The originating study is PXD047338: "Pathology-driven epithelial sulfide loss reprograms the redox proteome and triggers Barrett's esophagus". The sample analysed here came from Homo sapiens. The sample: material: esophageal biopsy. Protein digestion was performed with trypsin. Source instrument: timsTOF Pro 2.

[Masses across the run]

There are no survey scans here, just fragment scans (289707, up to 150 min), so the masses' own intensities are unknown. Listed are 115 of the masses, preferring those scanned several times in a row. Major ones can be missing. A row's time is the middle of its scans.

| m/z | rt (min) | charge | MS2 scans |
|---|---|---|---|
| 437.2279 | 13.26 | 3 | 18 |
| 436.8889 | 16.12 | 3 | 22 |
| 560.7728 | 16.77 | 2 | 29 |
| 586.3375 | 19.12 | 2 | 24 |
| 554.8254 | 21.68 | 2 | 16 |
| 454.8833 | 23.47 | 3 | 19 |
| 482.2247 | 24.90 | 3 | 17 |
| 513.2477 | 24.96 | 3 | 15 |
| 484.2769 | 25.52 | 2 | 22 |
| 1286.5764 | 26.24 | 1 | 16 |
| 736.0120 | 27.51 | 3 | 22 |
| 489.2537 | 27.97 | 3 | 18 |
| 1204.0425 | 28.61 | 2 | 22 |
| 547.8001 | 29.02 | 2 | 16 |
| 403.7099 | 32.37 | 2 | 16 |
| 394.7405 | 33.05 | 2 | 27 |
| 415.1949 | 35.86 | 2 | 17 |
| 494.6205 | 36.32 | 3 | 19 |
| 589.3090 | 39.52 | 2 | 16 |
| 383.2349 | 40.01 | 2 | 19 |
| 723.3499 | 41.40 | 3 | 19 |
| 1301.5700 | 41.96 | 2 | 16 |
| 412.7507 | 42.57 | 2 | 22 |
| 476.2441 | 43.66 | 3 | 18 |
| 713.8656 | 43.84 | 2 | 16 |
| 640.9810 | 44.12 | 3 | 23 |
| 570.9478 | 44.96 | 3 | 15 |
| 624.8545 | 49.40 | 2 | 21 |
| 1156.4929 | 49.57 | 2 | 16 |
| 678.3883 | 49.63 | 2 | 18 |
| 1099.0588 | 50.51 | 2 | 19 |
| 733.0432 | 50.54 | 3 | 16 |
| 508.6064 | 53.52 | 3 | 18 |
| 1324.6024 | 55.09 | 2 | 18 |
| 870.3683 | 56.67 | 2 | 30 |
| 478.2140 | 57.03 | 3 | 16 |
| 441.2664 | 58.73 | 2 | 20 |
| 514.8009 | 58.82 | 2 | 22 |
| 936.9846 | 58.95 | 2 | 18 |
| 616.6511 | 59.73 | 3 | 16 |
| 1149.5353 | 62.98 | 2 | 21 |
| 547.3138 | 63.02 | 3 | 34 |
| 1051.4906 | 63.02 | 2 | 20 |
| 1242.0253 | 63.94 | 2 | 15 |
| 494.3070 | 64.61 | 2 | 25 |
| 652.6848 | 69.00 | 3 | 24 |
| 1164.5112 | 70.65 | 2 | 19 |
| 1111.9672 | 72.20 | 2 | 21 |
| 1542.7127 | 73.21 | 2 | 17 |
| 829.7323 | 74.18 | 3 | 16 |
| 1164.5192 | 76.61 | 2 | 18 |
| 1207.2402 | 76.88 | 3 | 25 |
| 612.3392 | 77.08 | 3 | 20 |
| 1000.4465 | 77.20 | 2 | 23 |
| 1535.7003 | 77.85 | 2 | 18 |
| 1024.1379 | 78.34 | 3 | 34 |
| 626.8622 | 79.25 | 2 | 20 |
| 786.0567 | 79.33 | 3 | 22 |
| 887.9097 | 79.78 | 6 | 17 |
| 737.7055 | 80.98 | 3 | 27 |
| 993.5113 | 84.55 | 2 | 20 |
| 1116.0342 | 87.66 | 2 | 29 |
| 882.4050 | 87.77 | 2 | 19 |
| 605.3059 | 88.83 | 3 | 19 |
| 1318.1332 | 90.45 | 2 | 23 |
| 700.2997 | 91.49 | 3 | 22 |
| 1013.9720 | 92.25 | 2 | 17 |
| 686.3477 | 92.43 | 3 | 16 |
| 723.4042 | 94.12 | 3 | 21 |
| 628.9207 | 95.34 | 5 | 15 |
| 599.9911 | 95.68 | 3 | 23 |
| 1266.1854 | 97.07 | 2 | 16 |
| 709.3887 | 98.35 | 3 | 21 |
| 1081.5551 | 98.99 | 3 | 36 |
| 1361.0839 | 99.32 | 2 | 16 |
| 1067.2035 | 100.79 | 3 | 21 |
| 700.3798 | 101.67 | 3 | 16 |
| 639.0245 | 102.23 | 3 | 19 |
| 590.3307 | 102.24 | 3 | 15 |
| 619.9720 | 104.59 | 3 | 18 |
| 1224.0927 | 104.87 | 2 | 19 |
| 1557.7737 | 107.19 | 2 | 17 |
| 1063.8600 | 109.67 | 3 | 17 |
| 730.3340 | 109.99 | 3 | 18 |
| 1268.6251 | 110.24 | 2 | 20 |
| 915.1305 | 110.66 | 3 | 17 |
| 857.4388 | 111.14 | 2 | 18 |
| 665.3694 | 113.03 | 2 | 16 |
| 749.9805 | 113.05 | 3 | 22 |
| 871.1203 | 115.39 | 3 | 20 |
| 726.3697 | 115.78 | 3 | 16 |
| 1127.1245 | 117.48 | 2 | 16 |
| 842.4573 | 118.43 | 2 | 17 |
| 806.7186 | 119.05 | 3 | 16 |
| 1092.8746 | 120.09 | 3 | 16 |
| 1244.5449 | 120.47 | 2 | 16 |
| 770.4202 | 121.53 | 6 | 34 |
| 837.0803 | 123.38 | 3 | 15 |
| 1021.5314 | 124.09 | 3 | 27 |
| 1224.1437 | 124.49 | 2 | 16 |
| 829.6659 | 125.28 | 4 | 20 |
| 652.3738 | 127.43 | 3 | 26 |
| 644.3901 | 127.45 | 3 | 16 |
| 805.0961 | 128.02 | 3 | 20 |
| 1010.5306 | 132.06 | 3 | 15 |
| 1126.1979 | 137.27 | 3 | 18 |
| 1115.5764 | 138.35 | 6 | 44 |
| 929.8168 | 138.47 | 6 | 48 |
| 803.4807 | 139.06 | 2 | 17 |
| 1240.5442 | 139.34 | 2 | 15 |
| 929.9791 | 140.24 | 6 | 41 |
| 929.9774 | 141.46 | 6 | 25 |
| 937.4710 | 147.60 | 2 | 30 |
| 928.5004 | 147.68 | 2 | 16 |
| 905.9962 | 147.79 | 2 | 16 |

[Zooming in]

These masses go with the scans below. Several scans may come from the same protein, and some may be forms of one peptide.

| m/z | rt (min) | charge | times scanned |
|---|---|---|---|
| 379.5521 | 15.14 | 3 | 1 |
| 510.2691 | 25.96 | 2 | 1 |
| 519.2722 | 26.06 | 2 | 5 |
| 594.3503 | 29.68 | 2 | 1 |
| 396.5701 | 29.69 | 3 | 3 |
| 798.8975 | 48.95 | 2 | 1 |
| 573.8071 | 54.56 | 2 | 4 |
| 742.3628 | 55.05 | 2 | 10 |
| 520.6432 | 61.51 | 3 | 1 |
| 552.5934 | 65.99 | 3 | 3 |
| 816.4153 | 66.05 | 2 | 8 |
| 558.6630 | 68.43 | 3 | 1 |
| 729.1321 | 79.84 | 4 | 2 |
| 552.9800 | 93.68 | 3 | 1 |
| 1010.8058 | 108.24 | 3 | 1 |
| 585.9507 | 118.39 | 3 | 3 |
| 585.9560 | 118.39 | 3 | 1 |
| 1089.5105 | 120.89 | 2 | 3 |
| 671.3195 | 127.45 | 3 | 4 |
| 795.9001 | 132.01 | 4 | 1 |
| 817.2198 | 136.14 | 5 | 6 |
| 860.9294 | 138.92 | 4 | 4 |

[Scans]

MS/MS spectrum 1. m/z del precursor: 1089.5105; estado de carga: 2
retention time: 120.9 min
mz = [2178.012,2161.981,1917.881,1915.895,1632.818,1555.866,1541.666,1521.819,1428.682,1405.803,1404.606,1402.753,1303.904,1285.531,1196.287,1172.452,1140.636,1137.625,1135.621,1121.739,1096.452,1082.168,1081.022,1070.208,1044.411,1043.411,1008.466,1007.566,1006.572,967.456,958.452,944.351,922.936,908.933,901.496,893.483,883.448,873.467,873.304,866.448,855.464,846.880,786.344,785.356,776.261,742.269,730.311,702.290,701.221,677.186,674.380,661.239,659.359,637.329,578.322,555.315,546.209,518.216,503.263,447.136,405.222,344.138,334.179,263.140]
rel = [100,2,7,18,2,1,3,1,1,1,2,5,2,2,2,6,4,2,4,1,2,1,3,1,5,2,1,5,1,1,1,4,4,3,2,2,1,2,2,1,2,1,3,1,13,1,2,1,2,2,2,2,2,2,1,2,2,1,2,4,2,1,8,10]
Interpreted peaks:
m/z 263.140: y2
m/z 334.179: y3
m/z 637.329: y6
m/z 893.483: y8
m/z 1006.572: y9
m/z 1135.621: y10
m/z 1402.753: y13
m/z 1632.818: y15
m/z 866.448: y16²⁺
m/z 447.136: b4
m/z 546.209: b5
m/z 661.239: b6
m/z 776.261: b7
m/z 873.304: b8
m/z 944.351: b9
m/z 1043.411: b10
m/z 1172.452: b11
m/z 1285.531: b12
m/z 1541.666: b14
m/z 922.936: b17²⁺
m/z 1915.895: b18
m/z 958.452: b18²⁺
m/z 1081.022: prec-NH3²⁺
m/z 2178.012: prec
Matches:
  SDDEVDDPAVELKQFGVAPF (99%)

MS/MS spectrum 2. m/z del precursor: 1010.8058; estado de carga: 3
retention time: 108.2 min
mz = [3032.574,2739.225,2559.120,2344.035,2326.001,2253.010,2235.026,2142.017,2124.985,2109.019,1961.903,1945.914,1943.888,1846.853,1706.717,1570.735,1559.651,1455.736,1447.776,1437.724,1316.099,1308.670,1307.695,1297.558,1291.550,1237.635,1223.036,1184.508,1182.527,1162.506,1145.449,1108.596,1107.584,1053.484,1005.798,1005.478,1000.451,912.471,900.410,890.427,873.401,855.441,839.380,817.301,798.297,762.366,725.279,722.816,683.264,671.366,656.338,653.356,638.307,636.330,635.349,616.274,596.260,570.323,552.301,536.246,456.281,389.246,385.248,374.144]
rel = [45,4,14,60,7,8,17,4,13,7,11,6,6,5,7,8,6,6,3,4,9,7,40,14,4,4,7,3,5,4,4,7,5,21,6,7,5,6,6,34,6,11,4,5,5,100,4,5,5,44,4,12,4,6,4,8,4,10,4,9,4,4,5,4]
Interpreted peaks: -
Matches: no reliable match

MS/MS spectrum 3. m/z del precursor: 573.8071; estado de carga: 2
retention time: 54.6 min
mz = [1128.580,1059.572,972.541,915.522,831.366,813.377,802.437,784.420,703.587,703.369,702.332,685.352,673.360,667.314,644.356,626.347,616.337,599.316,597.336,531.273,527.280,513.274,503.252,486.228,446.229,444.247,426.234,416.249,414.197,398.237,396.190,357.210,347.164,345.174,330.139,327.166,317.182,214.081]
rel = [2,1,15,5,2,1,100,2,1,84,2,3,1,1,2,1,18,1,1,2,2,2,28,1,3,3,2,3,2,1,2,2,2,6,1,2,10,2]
Interpreted peaks:
m/z 347.164: y3
m/z 446.229: y4
m/z 503.252: y5
m/z 616.337: y6
m/z 703.369: y7
m/z 802.437: y8
m/z 915.522: y9
m/z 972.541: y10
m/z 1059.572: y11
m/z 345.174: b4
m/z 444.247: b5
m/z 531.273: b6
m/z 644.356: b7
m/z 330.139: y3-NH3
m/z 486.228: y5-NH3
m/z 599.316: y6-NH3
m/z 685.352: y7-H2O
m/z 784.420: y8-H2O
m/z 214.081: b3-H2O
m/z 327.166: b4-H2O
m/z 426.234: b5-H2O
m/z 626.347: b7-H2O
m/z 317.182: a4
m/z 416.249: a5
m/z 357.210: SGIV internal
Matches:
  SSGIVSLGVGDR (99%)

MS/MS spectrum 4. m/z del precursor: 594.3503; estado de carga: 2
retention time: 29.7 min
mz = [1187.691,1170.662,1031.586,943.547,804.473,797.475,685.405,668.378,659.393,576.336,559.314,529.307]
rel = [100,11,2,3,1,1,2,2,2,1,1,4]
Interpreted peaks:
m/z 529.307: y5
m/z 685.405: y6
m/z 659.393: b5
m/z 668.378: y6-NH3
m/z 943.547: y8-NH3
Matches:
  NIFKRPLGSR (60%)

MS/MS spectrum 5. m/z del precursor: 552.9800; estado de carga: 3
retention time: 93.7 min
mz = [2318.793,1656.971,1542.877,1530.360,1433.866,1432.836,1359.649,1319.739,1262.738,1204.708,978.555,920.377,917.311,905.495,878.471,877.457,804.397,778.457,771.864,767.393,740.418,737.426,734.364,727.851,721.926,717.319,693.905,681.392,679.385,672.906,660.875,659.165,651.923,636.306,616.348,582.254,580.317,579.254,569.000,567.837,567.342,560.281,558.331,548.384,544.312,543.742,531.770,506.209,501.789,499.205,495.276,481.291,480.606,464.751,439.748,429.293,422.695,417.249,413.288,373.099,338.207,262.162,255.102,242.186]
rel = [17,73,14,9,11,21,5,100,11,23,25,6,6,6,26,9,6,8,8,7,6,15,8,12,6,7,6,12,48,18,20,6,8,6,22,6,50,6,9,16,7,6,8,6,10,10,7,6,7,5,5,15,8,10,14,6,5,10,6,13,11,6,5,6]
Interpreted peaks:
m/z 417.249: y4
m/z 580.317: y5
m/z 679.385: y6
m/z 778.457: y7
m/z 567.342: y10²⁺
m/z 1204.708: y11
m/z 1319.739: y12
m/z 1432.836: y13
m/z 338.207: b3
m/z 978.555: b9
m/z 734.364: b7-NH3
Matches:
  (-17.03)-QIIDAINKVVYKGGR (99%)

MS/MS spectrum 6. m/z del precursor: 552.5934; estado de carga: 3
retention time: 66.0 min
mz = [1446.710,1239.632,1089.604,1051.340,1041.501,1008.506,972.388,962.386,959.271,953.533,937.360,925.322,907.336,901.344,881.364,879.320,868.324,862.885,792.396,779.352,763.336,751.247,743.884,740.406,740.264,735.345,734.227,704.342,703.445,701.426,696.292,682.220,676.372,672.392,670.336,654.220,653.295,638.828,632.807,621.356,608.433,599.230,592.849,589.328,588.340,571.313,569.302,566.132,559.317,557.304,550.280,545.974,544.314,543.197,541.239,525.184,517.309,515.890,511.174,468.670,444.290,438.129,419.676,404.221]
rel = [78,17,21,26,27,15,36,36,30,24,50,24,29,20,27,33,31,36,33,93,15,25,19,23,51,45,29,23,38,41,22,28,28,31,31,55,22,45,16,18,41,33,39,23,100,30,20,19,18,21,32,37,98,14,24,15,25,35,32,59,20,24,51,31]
Interpreted peaks:
m/z 404.221: y3
m/z 517.309: y4
m/z 588.340: y5
m/z 701.426: y6
m/z 735.345: y13²⁺
m/z 654.220: b6
m/z 868.324: b8
m/z 571.313: y5-NH3
m/z 557.304: y10-NH3²⁺
m/z 751.247: b7-H2O
m/z 937.360: b9-H2O
Matches:
  SVEDAQDVSLALTQR with an aluminium ion in place of three protons (+23.958 Da); the site is not settled (90%)

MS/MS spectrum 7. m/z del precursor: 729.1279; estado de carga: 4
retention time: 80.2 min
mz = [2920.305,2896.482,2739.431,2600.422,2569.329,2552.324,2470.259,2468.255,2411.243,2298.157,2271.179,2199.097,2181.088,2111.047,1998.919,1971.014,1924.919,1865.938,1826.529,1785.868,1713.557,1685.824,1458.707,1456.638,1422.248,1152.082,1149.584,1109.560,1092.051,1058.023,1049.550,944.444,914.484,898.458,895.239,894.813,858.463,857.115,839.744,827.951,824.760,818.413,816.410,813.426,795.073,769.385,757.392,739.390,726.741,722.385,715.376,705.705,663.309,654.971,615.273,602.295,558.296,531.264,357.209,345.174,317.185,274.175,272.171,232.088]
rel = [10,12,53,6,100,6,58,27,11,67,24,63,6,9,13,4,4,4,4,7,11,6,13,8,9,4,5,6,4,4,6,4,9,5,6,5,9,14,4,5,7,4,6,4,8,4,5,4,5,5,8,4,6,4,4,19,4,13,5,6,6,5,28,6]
Against scan 3, the neutral mass is about 1766.88 Da heavier. Shared peaks include scan 3's b4. Shifted by that mass: that scan's y7 to 2470.259 (y22 here), y8 to 2569.329 (y23 here).
Interpreted peaks:
m/z 272.171: y2
m/z 602.295: y5
m/z 715.376: y6
m/z 816.410: y7
m/z 722.385: y12²⁺
m/z 757.392: y20³⁺
m/z 795.073: y21³⁺
m/z 2470.259: y22
m/z 2569.329: y23
m/z 857.115: y23³⁺
m/z 894.813: y24³⁺
m/z 345.174: b4
m/z 1049.550: b20²⁺
m/z 2199.097: b21
m/z 2739.431: b26
m/z 2552.324: y23-NH3
m/z 2181.088: b21-H2O
Matches:
  SSGIVSLGVGDRNIDRTELQTITNDPR (90%)

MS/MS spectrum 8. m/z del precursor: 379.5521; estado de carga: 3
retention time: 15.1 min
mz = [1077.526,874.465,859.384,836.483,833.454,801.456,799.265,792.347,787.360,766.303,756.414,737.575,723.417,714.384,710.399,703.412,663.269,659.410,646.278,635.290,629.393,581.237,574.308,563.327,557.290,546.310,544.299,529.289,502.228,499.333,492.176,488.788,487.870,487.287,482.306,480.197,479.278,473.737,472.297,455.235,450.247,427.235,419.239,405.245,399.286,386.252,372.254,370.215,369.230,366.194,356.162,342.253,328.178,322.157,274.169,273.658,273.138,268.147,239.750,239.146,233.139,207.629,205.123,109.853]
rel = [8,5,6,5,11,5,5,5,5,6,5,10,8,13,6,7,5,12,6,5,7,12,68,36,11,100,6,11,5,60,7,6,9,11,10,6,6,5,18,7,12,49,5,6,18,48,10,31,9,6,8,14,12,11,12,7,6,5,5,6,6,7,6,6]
Interpreted peaks:
m/z 450.247: y3
m/z 563.327: y4
m/z 710.399: y5
m/z 370.215: b3
m/z 427.235: b4
m/z 574.308: b5
m/z 499.333: y4-CH4SO
m/z 546.310: y4-NH3
m/z 273.658: y4-NH3²⁺
m/z 239.146: b2-NH3
m/z 205.123: b4-H2O²⁺
m/z 557.290: b5-NH3
Matches:
  VRNGFLM(+15.99)RK (90%)

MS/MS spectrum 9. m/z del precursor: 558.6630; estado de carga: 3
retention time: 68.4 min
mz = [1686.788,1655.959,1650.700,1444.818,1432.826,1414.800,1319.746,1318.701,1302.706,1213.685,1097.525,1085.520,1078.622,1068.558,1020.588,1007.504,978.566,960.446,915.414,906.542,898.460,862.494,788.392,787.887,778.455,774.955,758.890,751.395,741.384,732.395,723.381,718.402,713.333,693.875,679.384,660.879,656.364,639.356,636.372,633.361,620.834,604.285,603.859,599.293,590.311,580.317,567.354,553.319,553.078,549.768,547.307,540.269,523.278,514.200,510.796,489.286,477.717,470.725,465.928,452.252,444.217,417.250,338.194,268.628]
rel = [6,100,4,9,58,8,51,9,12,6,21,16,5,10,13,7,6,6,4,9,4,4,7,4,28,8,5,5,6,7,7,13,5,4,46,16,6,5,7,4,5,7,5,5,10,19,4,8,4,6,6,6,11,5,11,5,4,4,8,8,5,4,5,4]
Against scan 5, the neutral mass is about 17.05 Da heavier. Shared peaks include that scan's y4, y5, y6, y7, y10²⁺, y12 and y13.
Interpreted peaks:
m/z 417.250: y4
m/z 580.317: y5
m/z 679.384: y6
m/z 778.455: y7
m/z 906.542: y8
m/z 1020.588: y9
m/z 510.796: y9²⁺
m/z 567.354: y10²⁺
m/z 1319.746: y12
m/z 1432.826: y13
m/z 1302.706: y12-NH3
m/z 1414.800: y13-H2O
m/z 452.252: b4-H2O
m/z 523.278: b5-H2O
m/z 636.372: b6-H2O
m/z 751.395: b7-NH3
m/z 978.566: b9-NH3
m/z 489.286: b9-H2O²⁺
Matches:
  QIIDAINKVVYKGGR (99%)

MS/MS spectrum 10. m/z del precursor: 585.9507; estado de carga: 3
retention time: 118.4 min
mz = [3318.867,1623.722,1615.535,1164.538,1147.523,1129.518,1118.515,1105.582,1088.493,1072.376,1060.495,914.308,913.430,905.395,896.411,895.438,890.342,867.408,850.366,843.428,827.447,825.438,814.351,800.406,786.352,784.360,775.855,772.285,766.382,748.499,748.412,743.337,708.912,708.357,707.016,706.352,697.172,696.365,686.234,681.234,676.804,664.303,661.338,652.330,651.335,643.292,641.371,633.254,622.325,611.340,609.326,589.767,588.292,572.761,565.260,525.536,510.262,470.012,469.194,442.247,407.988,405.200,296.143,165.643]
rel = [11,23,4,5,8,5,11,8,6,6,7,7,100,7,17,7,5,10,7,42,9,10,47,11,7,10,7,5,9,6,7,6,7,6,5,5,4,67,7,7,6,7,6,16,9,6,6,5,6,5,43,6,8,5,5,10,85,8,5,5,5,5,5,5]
Interpreted peaks:
m/z 510.262: y4
m/z 609.326: y5
m/z 696.365: y6
m/z 843.428: y7
m/z 1105.582: y9
m/z 814.351: b7
m/z 913.430: b8
m/z 1060.495: b9
m/z 1147.523: b10
m/z 825.438: y7-H2O
m/z 1129.518: b10-H2O
Matches:
  ISLSPEYVFSVSTFR and an aluminium ion in place of three protons (+23.958 Da), position not fixed by the fragments (40%)

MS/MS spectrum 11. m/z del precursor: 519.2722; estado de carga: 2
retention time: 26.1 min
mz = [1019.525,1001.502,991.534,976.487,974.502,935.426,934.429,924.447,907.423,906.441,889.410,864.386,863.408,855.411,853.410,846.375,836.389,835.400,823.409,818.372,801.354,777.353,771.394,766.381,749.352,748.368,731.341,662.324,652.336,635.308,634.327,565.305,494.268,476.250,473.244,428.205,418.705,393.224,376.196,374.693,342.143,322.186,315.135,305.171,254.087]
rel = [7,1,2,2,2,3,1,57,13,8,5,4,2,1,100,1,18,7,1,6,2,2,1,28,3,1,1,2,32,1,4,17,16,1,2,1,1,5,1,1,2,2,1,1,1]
Interpreted peaks:
m/z 322.186: y2
m/z 393.224: y3
m/z 494.268: y4
m/z 565.305: y5
m/z 652.336: y6
m/z 766.381: y7
m/z 853.410: y8
m/z 924.447: y9
m/z 376.196: y3-NH3
m/z 634.327: y6-H2O
m/z 635.308: y6-NH3
m/z 748.368: y7-H2O
m/z 749.352: y7-NH3
m/z 835.400: y8-H2O
m/z 836.389: y8-NH3
m/z 906.441: y9-H2O
m/z 907.423: y9-NH3
Matches:
  IASNSATAFR (99%)

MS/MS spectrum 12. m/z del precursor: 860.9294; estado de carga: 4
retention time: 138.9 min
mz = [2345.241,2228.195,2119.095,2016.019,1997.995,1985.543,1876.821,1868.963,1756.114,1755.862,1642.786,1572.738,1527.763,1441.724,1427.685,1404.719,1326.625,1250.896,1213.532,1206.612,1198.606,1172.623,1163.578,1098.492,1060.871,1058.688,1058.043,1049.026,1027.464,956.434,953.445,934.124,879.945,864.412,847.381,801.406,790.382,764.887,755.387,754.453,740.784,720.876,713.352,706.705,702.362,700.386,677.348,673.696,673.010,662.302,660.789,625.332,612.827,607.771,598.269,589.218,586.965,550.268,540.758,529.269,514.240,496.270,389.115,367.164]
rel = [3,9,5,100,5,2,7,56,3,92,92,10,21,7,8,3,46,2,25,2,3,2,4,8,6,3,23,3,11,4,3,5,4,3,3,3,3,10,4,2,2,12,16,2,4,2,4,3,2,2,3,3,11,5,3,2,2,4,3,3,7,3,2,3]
Interpreted peaks:
m/z 700.386: y6
m/z 612.827: y11²⁺
m/z 677.348: y12²⁺
m/z 720.876: y13²⁺
m/z 1527.763: y14
m/z 1642.786: y15
m/z 1755.862: y16
m/z 1868.963: y17
m/z 2016.019: y18
m/z 1058.043: y19²⁺
m/z 2228.195: y20
m/z 1060.871: y30³⁺
m/z 625.332: b6
m/z 956.434: b9
m/z 1027.464: b10
m/z 1098.492: b11
m/z 1213.532: b12
m/z 1326.625: b13
m/z 1572.738: b15
m/z 755.387: y14-H2O²⁺
m/z 1997.995: y18-H2O
m/z 1163.578: y21-NH3²⁺
m/z 1198.606: y22-H2O²⁺
Matches:
  YPPPAVESDAADIVFLIDSSEGVRPDGFAHIR (99%)

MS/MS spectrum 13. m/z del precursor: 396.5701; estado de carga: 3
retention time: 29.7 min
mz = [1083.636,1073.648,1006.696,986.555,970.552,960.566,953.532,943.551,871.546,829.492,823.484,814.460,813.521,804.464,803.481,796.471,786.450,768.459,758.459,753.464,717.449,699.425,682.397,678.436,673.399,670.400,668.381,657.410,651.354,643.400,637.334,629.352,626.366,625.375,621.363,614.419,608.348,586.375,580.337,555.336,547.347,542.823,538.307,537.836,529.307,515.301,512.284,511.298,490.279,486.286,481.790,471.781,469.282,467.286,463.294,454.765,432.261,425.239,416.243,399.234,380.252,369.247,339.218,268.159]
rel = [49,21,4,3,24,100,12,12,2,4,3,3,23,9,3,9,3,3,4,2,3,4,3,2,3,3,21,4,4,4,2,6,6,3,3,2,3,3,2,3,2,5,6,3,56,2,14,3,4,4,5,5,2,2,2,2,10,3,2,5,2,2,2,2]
Interpreted peaks:
m/z 432.261: y4
m/z 529.307: y5
m/z 813.521: y7
m/z 960.566: y8
m/z 1073.648: y9
m/z 511.298: y5-H2O
m/z 512.284: y5-NH3
m/z 668.381: y6-NH3
m/z 796.471: y7-NH3
m/z 943.551: y8-NH3
m/z 471.781: y8-H2O²⁺
Matches:
  NIFKRPLGSR (95%)

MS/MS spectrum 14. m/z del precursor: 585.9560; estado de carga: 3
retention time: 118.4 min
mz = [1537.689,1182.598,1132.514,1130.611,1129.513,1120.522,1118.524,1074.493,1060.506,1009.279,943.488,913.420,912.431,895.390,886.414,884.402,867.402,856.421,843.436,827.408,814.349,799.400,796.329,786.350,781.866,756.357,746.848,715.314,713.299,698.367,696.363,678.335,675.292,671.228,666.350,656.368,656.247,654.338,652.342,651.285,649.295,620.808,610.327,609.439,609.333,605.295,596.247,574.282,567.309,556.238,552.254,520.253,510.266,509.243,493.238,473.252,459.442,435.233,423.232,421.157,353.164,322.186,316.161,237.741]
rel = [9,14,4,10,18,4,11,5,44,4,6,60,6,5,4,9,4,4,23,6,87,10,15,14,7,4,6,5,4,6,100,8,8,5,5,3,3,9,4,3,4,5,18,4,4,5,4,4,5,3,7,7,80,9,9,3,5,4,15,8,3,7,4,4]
Interpreted peaks:
m/z 322.186: y2
m/z 423.232: y3
m/z 510.266: y4
m/z 609.333: y5
m/z 696.363: y6
m/z 843.436: y7
m/z 651.285: b6
m/z 814.349: b7
m/z 913.420: b8
m/z 493.238: y4-NH3
m/z 1129.513: b10-H2O
Matches:
  ISLSPEYVFSVSTFR plus an aluminium ion in place of three protons (+23.958 Da), site not determined (90%)

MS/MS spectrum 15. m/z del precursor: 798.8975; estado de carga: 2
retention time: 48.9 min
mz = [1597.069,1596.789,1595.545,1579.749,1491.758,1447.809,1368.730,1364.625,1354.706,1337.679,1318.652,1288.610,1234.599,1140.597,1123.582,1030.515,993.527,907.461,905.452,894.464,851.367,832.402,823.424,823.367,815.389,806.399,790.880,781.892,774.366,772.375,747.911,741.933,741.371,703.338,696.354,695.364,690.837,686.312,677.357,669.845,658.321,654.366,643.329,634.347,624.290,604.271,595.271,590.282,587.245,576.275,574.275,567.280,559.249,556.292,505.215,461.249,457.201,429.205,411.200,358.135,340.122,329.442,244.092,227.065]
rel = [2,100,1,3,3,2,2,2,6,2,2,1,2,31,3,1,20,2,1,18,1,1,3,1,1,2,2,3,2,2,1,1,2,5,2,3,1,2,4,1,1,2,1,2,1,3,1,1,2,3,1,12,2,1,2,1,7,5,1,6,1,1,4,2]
Interpreted peaks:
m/z 567.280: y5
m/z 695.364: y6
m/z 823.424: y7
m/z 894.464: y8
m/z 993.527: y9
m/z 1140.597: y10
m/z 677.357: y12²⁺
m/z 244.092: b2
m/z 358.135: b3
m/z 457.201: b4
m/z 604.271: b5
m/z 703.338: b6
m/z 774.366: b7
m/z 1030.515: b9
m/z 1234.599: b11
m/z 806.399: y7-NH3
m/z 1123.582: y10-NH3
m/z 227.065: b2-NH3
m/z 340.122: b3-H2O
m/z 587.245: b5-NH3
m/z 686.312: b6-NH3
m/z 429.205: a4
m/z 576.275: a5
m/z 1596.789: prec
m/z 461.249: QKGF internal
Matches:
  DQNVFVAQKGFESK (99%)

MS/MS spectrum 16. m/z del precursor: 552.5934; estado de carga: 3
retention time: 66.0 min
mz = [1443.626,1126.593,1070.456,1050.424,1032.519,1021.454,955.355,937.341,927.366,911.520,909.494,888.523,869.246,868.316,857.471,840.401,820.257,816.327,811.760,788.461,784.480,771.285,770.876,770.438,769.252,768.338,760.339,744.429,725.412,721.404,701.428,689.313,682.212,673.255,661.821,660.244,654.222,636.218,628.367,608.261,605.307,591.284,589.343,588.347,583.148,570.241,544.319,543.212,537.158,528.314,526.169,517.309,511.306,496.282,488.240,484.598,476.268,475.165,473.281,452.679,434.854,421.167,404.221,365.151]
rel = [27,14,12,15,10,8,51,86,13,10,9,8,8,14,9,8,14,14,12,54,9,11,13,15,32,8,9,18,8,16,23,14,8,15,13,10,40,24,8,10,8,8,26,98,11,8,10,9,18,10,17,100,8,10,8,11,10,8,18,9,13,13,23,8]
Same precursor as scan 6 and at about the same time. The peaks in common include scan 6's b6, b8, y3, y4, y5 and y6.
Interpreted peaks:
m/z 404.221: y3
m/z 517.309: y4
m/z 588.347: y5
m/z 701.428: y6
m/z 788.461: y7
m/z 526.169: b5
m/z 654.222: b6
m/z 769.252: b7
m/z 868.316: b8
m/z 955.355: b9
m/z 770.438: y7-H2O
m/z 636.218: b6-H2O
m/z 937.341: b9-H2O
m/z 1050.424: b10-H2O
Matches:
  SVEDAQDVSLALTQR and an aluminium ion in place of three protons (+23.958 Da), position not fixed by the fragments (90%)

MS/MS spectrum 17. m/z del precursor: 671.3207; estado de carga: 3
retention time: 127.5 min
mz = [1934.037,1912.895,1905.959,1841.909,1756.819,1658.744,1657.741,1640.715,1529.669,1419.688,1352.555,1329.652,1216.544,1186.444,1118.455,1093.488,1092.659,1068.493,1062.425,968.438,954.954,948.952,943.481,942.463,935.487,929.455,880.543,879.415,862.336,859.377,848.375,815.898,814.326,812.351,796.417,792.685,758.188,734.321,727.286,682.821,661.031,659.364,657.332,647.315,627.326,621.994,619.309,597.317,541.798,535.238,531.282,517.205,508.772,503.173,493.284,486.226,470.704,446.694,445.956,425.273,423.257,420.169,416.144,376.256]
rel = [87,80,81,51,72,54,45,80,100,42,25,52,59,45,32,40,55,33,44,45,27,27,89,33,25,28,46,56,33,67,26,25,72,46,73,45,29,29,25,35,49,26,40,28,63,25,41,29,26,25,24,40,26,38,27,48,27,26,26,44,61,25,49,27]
Interpreted peaks:
m/z 423.257: y3
m/z 796.417: y6
m/z 943.481: y7
m/z 1529.669: y12
m/z 1657.741: y13
m/z 1756.819: y14
m/z 1912.895: y16
m/z 1216.544: b11
m/z 1640.715: y13-NH3
m/z 1658.744: y13 M+1
Matches:
  VGVVQFSNDVFPEFYLK, carrying an aluminium ion in place of three protons (+23.958 Da) at an undetermined site (40%)

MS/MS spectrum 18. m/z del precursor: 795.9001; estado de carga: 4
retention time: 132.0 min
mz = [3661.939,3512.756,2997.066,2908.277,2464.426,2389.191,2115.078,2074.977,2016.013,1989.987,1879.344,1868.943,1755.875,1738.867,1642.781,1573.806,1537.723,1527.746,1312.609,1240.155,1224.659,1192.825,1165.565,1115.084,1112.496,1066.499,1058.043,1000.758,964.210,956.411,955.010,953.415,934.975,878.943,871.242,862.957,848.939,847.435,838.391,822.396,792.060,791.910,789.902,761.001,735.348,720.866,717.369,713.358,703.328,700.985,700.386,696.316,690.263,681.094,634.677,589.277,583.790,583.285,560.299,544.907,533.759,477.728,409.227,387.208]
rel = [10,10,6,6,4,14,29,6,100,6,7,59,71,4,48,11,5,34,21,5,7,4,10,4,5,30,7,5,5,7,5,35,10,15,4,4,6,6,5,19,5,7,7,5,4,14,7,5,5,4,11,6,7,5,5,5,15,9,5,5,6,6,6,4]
Against scan 12, the neutral mass is about 260.12 Da lighter. Shared peaks include scan 12's y6, y13²⁺, y14, y15, y16, y17, y18 and y19²⁺. Moved by the same mass: that scan's b9 to 696.316 (b7 here), b11 to 838.391 (b9 here), b12 to 953.415 (b10 here), b13 to 1066.499 (b11 here).
Interpreted peaks:
m/z 700.386: y6
m/z 1224.659: y11
m/z 720.866: y13²⁺
m/z 1527.746: y14
m/z 1642.781: y15
m/z 1755.875: y16
m/z 1868.943: y17
m/z 934.975: y17²⁺
m/z 2016.013: y18
m/z 2115.078: y19
m/z 1058.043: y19²⁺
m/z 696.316: b7
m/z 838.391: b9
m/z 953.415: b10
m/z 1066.499: b11
m/z 1165.565: b12
Matches:
  PPAVESDAADIVFLIDSSEGVRPDGFAHIR (90%)

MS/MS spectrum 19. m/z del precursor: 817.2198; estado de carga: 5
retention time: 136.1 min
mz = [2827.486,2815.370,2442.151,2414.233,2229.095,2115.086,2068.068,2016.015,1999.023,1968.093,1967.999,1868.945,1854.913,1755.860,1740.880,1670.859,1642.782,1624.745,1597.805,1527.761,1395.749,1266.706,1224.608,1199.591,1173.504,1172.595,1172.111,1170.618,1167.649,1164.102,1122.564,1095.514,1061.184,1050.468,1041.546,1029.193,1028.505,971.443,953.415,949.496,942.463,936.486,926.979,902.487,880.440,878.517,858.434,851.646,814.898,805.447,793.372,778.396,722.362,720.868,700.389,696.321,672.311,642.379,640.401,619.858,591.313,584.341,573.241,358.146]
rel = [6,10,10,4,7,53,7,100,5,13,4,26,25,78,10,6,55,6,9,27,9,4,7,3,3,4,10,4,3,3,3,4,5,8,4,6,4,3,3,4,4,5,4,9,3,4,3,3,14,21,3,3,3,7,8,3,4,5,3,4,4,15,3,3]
Against scan 12, this peptide measures about 641.37 Da heavier. The peaks in common include that scan's y6, y13²⁺, y14, y15, y16, y17 and y18. Moved by the same mass: that scan's b6 to 1266.706 (b12 here), b9 to 1597.805 (b15 here), b12 to 1854.913 (b18 here), b13 to 1967.999 (b19 here).
Interpreted peaks:
m/z 700.389: y6
m/z 720.868: y13²⁺
m/z 1527.761: y14
m/z 1642.782: y15
m/z 1755.860: y16
m/z 1868.945: y17
m/z 2016.015: y18
m/z 2115.086: y19
m/z 1172.111: y21²⁺
m/z 2414.233: y22
m/z 1028.505: y29³⁺
m/z 1199.591: y33³⁺
m/z 642.379: b6
m/z 805.447: b7
m/z 902.487: b8
m/z 1167.649: b11
m/z 1266.706: b12
m/z 1395.749: b13
m/z 1597.805: b15
m/z 1854.913: b18
m/z 1967.999: b19
m/z 1164.102: b22²⁺
m/z 1624.745: y15-H2O
m/z 1999.023: y18-NH3
m/z 591.313: PPPAVE internal
Matches:
  LLASTRYPPPAVESDAADIVFLIDSSEGVRPDGFAHIR (90%)

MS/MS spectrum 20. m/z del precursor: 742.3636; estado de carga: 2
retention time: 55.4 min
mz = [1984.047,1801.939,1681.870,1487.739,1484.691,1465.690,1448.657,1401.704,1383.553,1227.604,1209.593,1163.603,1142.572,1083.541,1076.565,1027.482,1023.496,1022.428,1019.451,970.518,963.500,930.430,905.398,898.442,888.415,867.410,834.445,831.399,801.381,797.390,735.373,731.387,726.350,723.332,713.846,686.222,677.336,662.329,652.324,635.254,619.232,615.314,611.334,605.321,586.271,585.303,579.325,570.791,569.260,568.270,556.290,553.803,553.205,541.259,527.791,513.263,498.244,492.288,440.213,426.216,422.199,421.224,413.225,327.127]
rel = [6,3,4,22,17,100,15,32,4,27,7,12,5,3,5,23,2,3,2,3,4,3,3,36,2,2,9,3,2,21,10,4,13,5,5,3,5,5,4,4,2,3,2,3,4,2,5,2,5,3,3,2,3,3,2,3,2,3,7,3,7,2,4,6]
Interpreted peaks:
m/z 492.288: y4
m/z 579.325: y5
m/z 726.350: y6
m/z 797.390: y7
m/z 898.442: y8
m/z 1027.482: y9
m/z 570.791: y10²⁺
m/z 1227.604: y11
m/z 586.271: b5
m/z 905.398: b8
m/z 834.445: y8-CH4SO
m/z 1076.565: y10-CH4SO
m/z 1163.603: y11-CH4SO
m/z 1209.593: y11-H2O
m/z 327.127: b3-NH3
m/z 440.213: b4-NH3
m/z 568.270: b5-H2O
m/z 569.260: b5-NH3
Matches:
  QQSLETAM(+15.99)SFVAR (99%)

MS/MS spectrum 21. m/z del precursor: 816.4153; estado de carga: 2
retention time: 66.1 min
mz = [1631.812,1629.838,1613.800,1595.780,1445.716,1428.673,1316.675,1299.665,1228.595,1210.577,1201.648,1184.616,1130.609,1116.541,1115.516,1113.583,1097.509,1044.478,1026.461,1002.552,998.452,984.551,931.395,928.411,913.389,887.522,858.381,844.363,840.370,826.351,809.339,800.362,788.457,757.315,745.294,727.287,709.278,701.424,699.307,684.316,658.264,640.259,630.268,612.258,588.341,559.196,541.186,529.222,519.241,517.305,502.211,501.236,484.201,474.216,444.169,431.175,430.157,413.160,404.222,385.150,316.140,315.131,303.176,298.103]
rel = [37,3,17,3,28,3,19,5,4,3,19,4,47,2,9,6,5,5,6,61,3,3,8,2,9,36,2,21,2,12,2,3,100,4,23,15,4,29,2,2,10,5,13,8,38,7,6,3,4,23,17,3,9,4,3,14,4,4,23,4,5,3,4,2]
Relative to scan 6, this peptide measures about 23.94 Da lighter. Recurring here: scan 6's y3, y4, y5 and y6. Shifted by that mass: that scan's b6 to 630.268, b8 to 844.363.
Interpreted peaks:
m/z 303.176: y2
m/z 404.222: y3
m/z 517.305: y4
m/z 588.341: y5
m/z 701.424: y6
m/z 788.457: y7
m/z 887.522: y8
m/z 1002.552: y9
m/z 1130.609: y10
m/z 1201.648: y11
m/z 1316.675: y12
m/z 1445.716: y13
m/z 431.175: b4
m/z 502.211: b5
m/z 630.268: b6
m/z 745.294: b7
m/z 844.363: b8
m/z 931.395: b9
m/z 1044.478: b10
m/z 1115.516: b11
m/z 1228.595: b12
m/z 1113.583: y10-NH3
m/z 1184.616: y11-NH3
m/z 413.160: b4-H2O
m/z 484.201: b5-H2O
m/z 612.258: b6-H2O
m/z 727.287: b7-H2O
m/z 826.351: b8-H2O
m/z 913.389: b9-H2O
m/z 1026.461: b10-H2O
m/z 1097.509: b11-H2O
m/z 1210.577: b12-H2O
m/z 474.216: a5
m/z 1631.812: prec
m/z 430.157: DAQD internal
m/z 444.169: EDAQ internal
Matches:
  SVEDAQDVSLALTQR (99%)

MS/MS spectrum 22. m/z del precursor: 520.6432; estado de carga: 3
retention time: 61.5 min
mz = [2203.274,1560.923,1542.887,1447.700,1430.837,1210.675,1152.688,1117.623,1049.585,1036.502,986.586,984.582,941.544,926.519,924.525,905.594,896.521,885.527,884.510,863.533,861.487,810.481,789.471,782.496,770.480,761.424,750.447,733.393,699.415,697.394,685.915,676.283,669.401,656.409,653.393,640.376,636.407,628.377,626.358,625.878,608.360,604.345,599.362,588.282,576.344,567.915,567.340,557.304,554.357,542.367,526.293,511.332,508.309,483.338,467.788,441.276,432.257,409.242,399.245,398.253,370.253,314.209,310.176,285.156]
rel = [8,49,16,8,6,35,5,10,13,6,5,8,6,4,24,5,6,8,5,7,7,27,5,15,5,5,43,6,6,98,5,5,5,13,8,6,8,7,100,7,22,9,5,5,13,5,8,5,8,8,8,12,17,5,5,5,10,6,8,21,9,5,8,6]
Interpreted peaks:
m/z 310.176: y2
m/z 409.242: y3
m/z 508.309: y4
m/z 636.407: y5
m/z 750.447: y6
m/z 863.533: y7
m/z 467.788: y8²⁺
m/z 1049.585: y9
m/z 398.253: b3
m/z 511.332: b4
m/z 626.358: b5
m/z 697.394: b6
m/z 810.481: b7
m/z 924.525: b8
m/z 576.344: b10²⁺
m/z 625.878: b11²⁺
m/z 567.340: b10-H2O²⁺
m/z 370.253: a3
m/z 483.338: a4
m/z 669.401: a6
m/z 896.521: a8
m/z 441.276: NKVV internal
Matches:
  RQIIDAINKVVYK (99%)

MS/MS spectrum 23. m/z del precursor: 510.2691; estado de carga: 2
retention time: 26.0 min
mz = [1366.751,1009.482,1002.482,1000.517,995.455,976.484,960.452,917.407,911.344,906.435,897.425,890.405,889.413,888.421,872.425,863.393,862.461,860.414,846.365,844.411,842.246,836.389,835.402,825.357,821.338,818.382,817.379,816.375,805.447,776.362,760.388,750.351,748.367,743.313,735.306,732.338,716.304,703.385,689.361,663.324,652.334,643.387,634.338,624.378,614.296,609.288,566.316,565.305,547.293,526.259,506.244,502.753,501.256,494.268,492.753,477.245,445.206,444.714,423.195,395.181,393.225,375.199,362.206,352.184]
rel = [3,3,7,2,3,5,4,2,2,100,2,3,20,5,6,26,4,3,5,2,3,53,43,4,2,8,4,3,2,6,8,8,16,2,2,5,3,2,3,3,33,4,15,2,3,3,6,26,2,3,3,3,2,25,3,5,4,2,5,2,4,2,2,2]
Compared with scan 11, this peptide measures about 18.01 Da lighter. The peaks in common include that scan's y3, y4 and y5. Shifted by that mass: that scan's y7 to 748.367, y8 to 835.402, y9 to 906.435.
Interpreted peaks:
m/z 393.225: y3
m/z 494.268: y4
m/z 565.305: y5
m/z 748.367: y7
m/z 835.402: y8
m/z 906.435: y9
m/z 526.259: b6
m/z 477.245: y4-NH3
m/z 547.293: y5-H2O
m/z 817.379: y8-H2O
m/z 818.382: y8-NH3
m/z 888.421: y9-H2O
m/z 889.413: y9-NH3
m/z 444.714: y9-H2O²⁺
m/z 445.206: y9-NH3²⁺
m/z 609.288: b7-H2O
m/z 501.256: prec-H2O²⁺
Matches:
  IASNS(-18.01)ATAFR (80%)

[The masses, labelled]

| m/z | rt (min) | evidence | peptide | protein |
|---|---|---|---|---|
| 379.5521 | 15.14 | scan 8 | VRNGFLM(+15.99)RK | COL6A3 |
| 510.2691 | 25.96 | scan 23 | IASNS(-18.01)ATAFR (uncertain) | COL6A3, if the peptide is right |
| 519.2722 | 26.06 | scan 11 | IASNSATAFR | COL6A3 |
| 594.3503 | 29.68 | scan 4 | NIFKRPLGSR (uncertain) | COL6A3, if the peptide is right |
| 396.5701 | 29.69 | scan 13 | NIFKRPLGSR | COL6A3 |
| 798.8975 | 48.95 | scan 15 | DQNVFVAQKGFESK | COL6A3 |
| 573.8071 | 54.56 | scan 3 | SSGIVSLGVGDR | COL6A3 |
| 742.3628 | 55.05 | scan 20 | QQSLETAM(+15.99)SFVAR | COL6A3 |
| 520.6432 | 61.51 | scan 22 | RQIIDAINKVVYK | COL6A3 |
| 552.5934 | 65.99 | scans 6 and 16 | SVEDAQDVSLALTQR and an aluminium ion in place of three protons (+23.958 Da), position not fixed by the fragments | COL6A3 |
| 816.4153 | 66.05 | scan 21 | SVEDAQDVSLALTQR | COL6A3 |
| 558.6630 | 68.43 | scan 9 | QIIDAINKVVYKGGR | COL6A3 |
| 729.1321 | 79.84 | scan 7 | SSGIVSLGVGDRNIDRTELQTITNDPR | COL6A3 |
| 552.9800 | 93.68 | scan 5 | (-17.03)-QIIDAINKVVYKGGR | COL6A3 |
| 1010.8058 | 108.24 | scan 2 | unlabelled | - |
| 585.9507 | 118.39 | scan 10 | ISLSPEYVFSVSTFR plus an aluminium ion in place of three protons (+23.958 Da), site not determined (only a guess) | COL6A3, if the peptide is right |
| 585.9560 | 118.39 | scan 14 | ISLSPEYVFSVSTFR + an aluminium ion in place of three protons (+23.958 Da) (site open) | COL6A3 |
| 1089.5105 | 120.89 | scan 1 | SDDEVDDPAVELKQFGVAPF | COL6A3 |
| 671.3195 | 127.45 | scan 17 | VGVVQFSNDVFPEFYLK with an aluminium ion in place of three protons (+23.958 Da) (unlocalised) (only a guess) | COL6A3, if the peptide is right |
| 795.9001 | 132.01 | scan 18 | PPAVESDAADIVFLIDSSEGVRPDGFAHIR | COL6A3 |
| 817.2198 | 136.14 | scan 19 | LLASTRYPPPAVESDAADIVFLIDSSEGVRPDGFAHIR | COL6A3 |
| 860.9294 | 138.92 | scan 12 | YPPPAVESDAADIVFLIDSSEGVRPDGFAHIR | COL6A3 |

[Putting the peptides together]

- Scans 1, 3, 5, 6, 7, 8, 9, 11, 12, 13, 14, 15, 16, 18, 19, 20, 21 and 22: 15 peptides of Collagen alpha-3(VI) chain (COL6A3, P12111). These scans cover residues 1322-1331, 1348-1367, 1381-1395, 1419-1456, 1565-1591, 1700-1715, 1755-1769, 1789-1798, 1848-1861, 2484-2496 and 2502-2510 of its 3177 residues. Scans 4, 10, 17 and 23 may belong here too.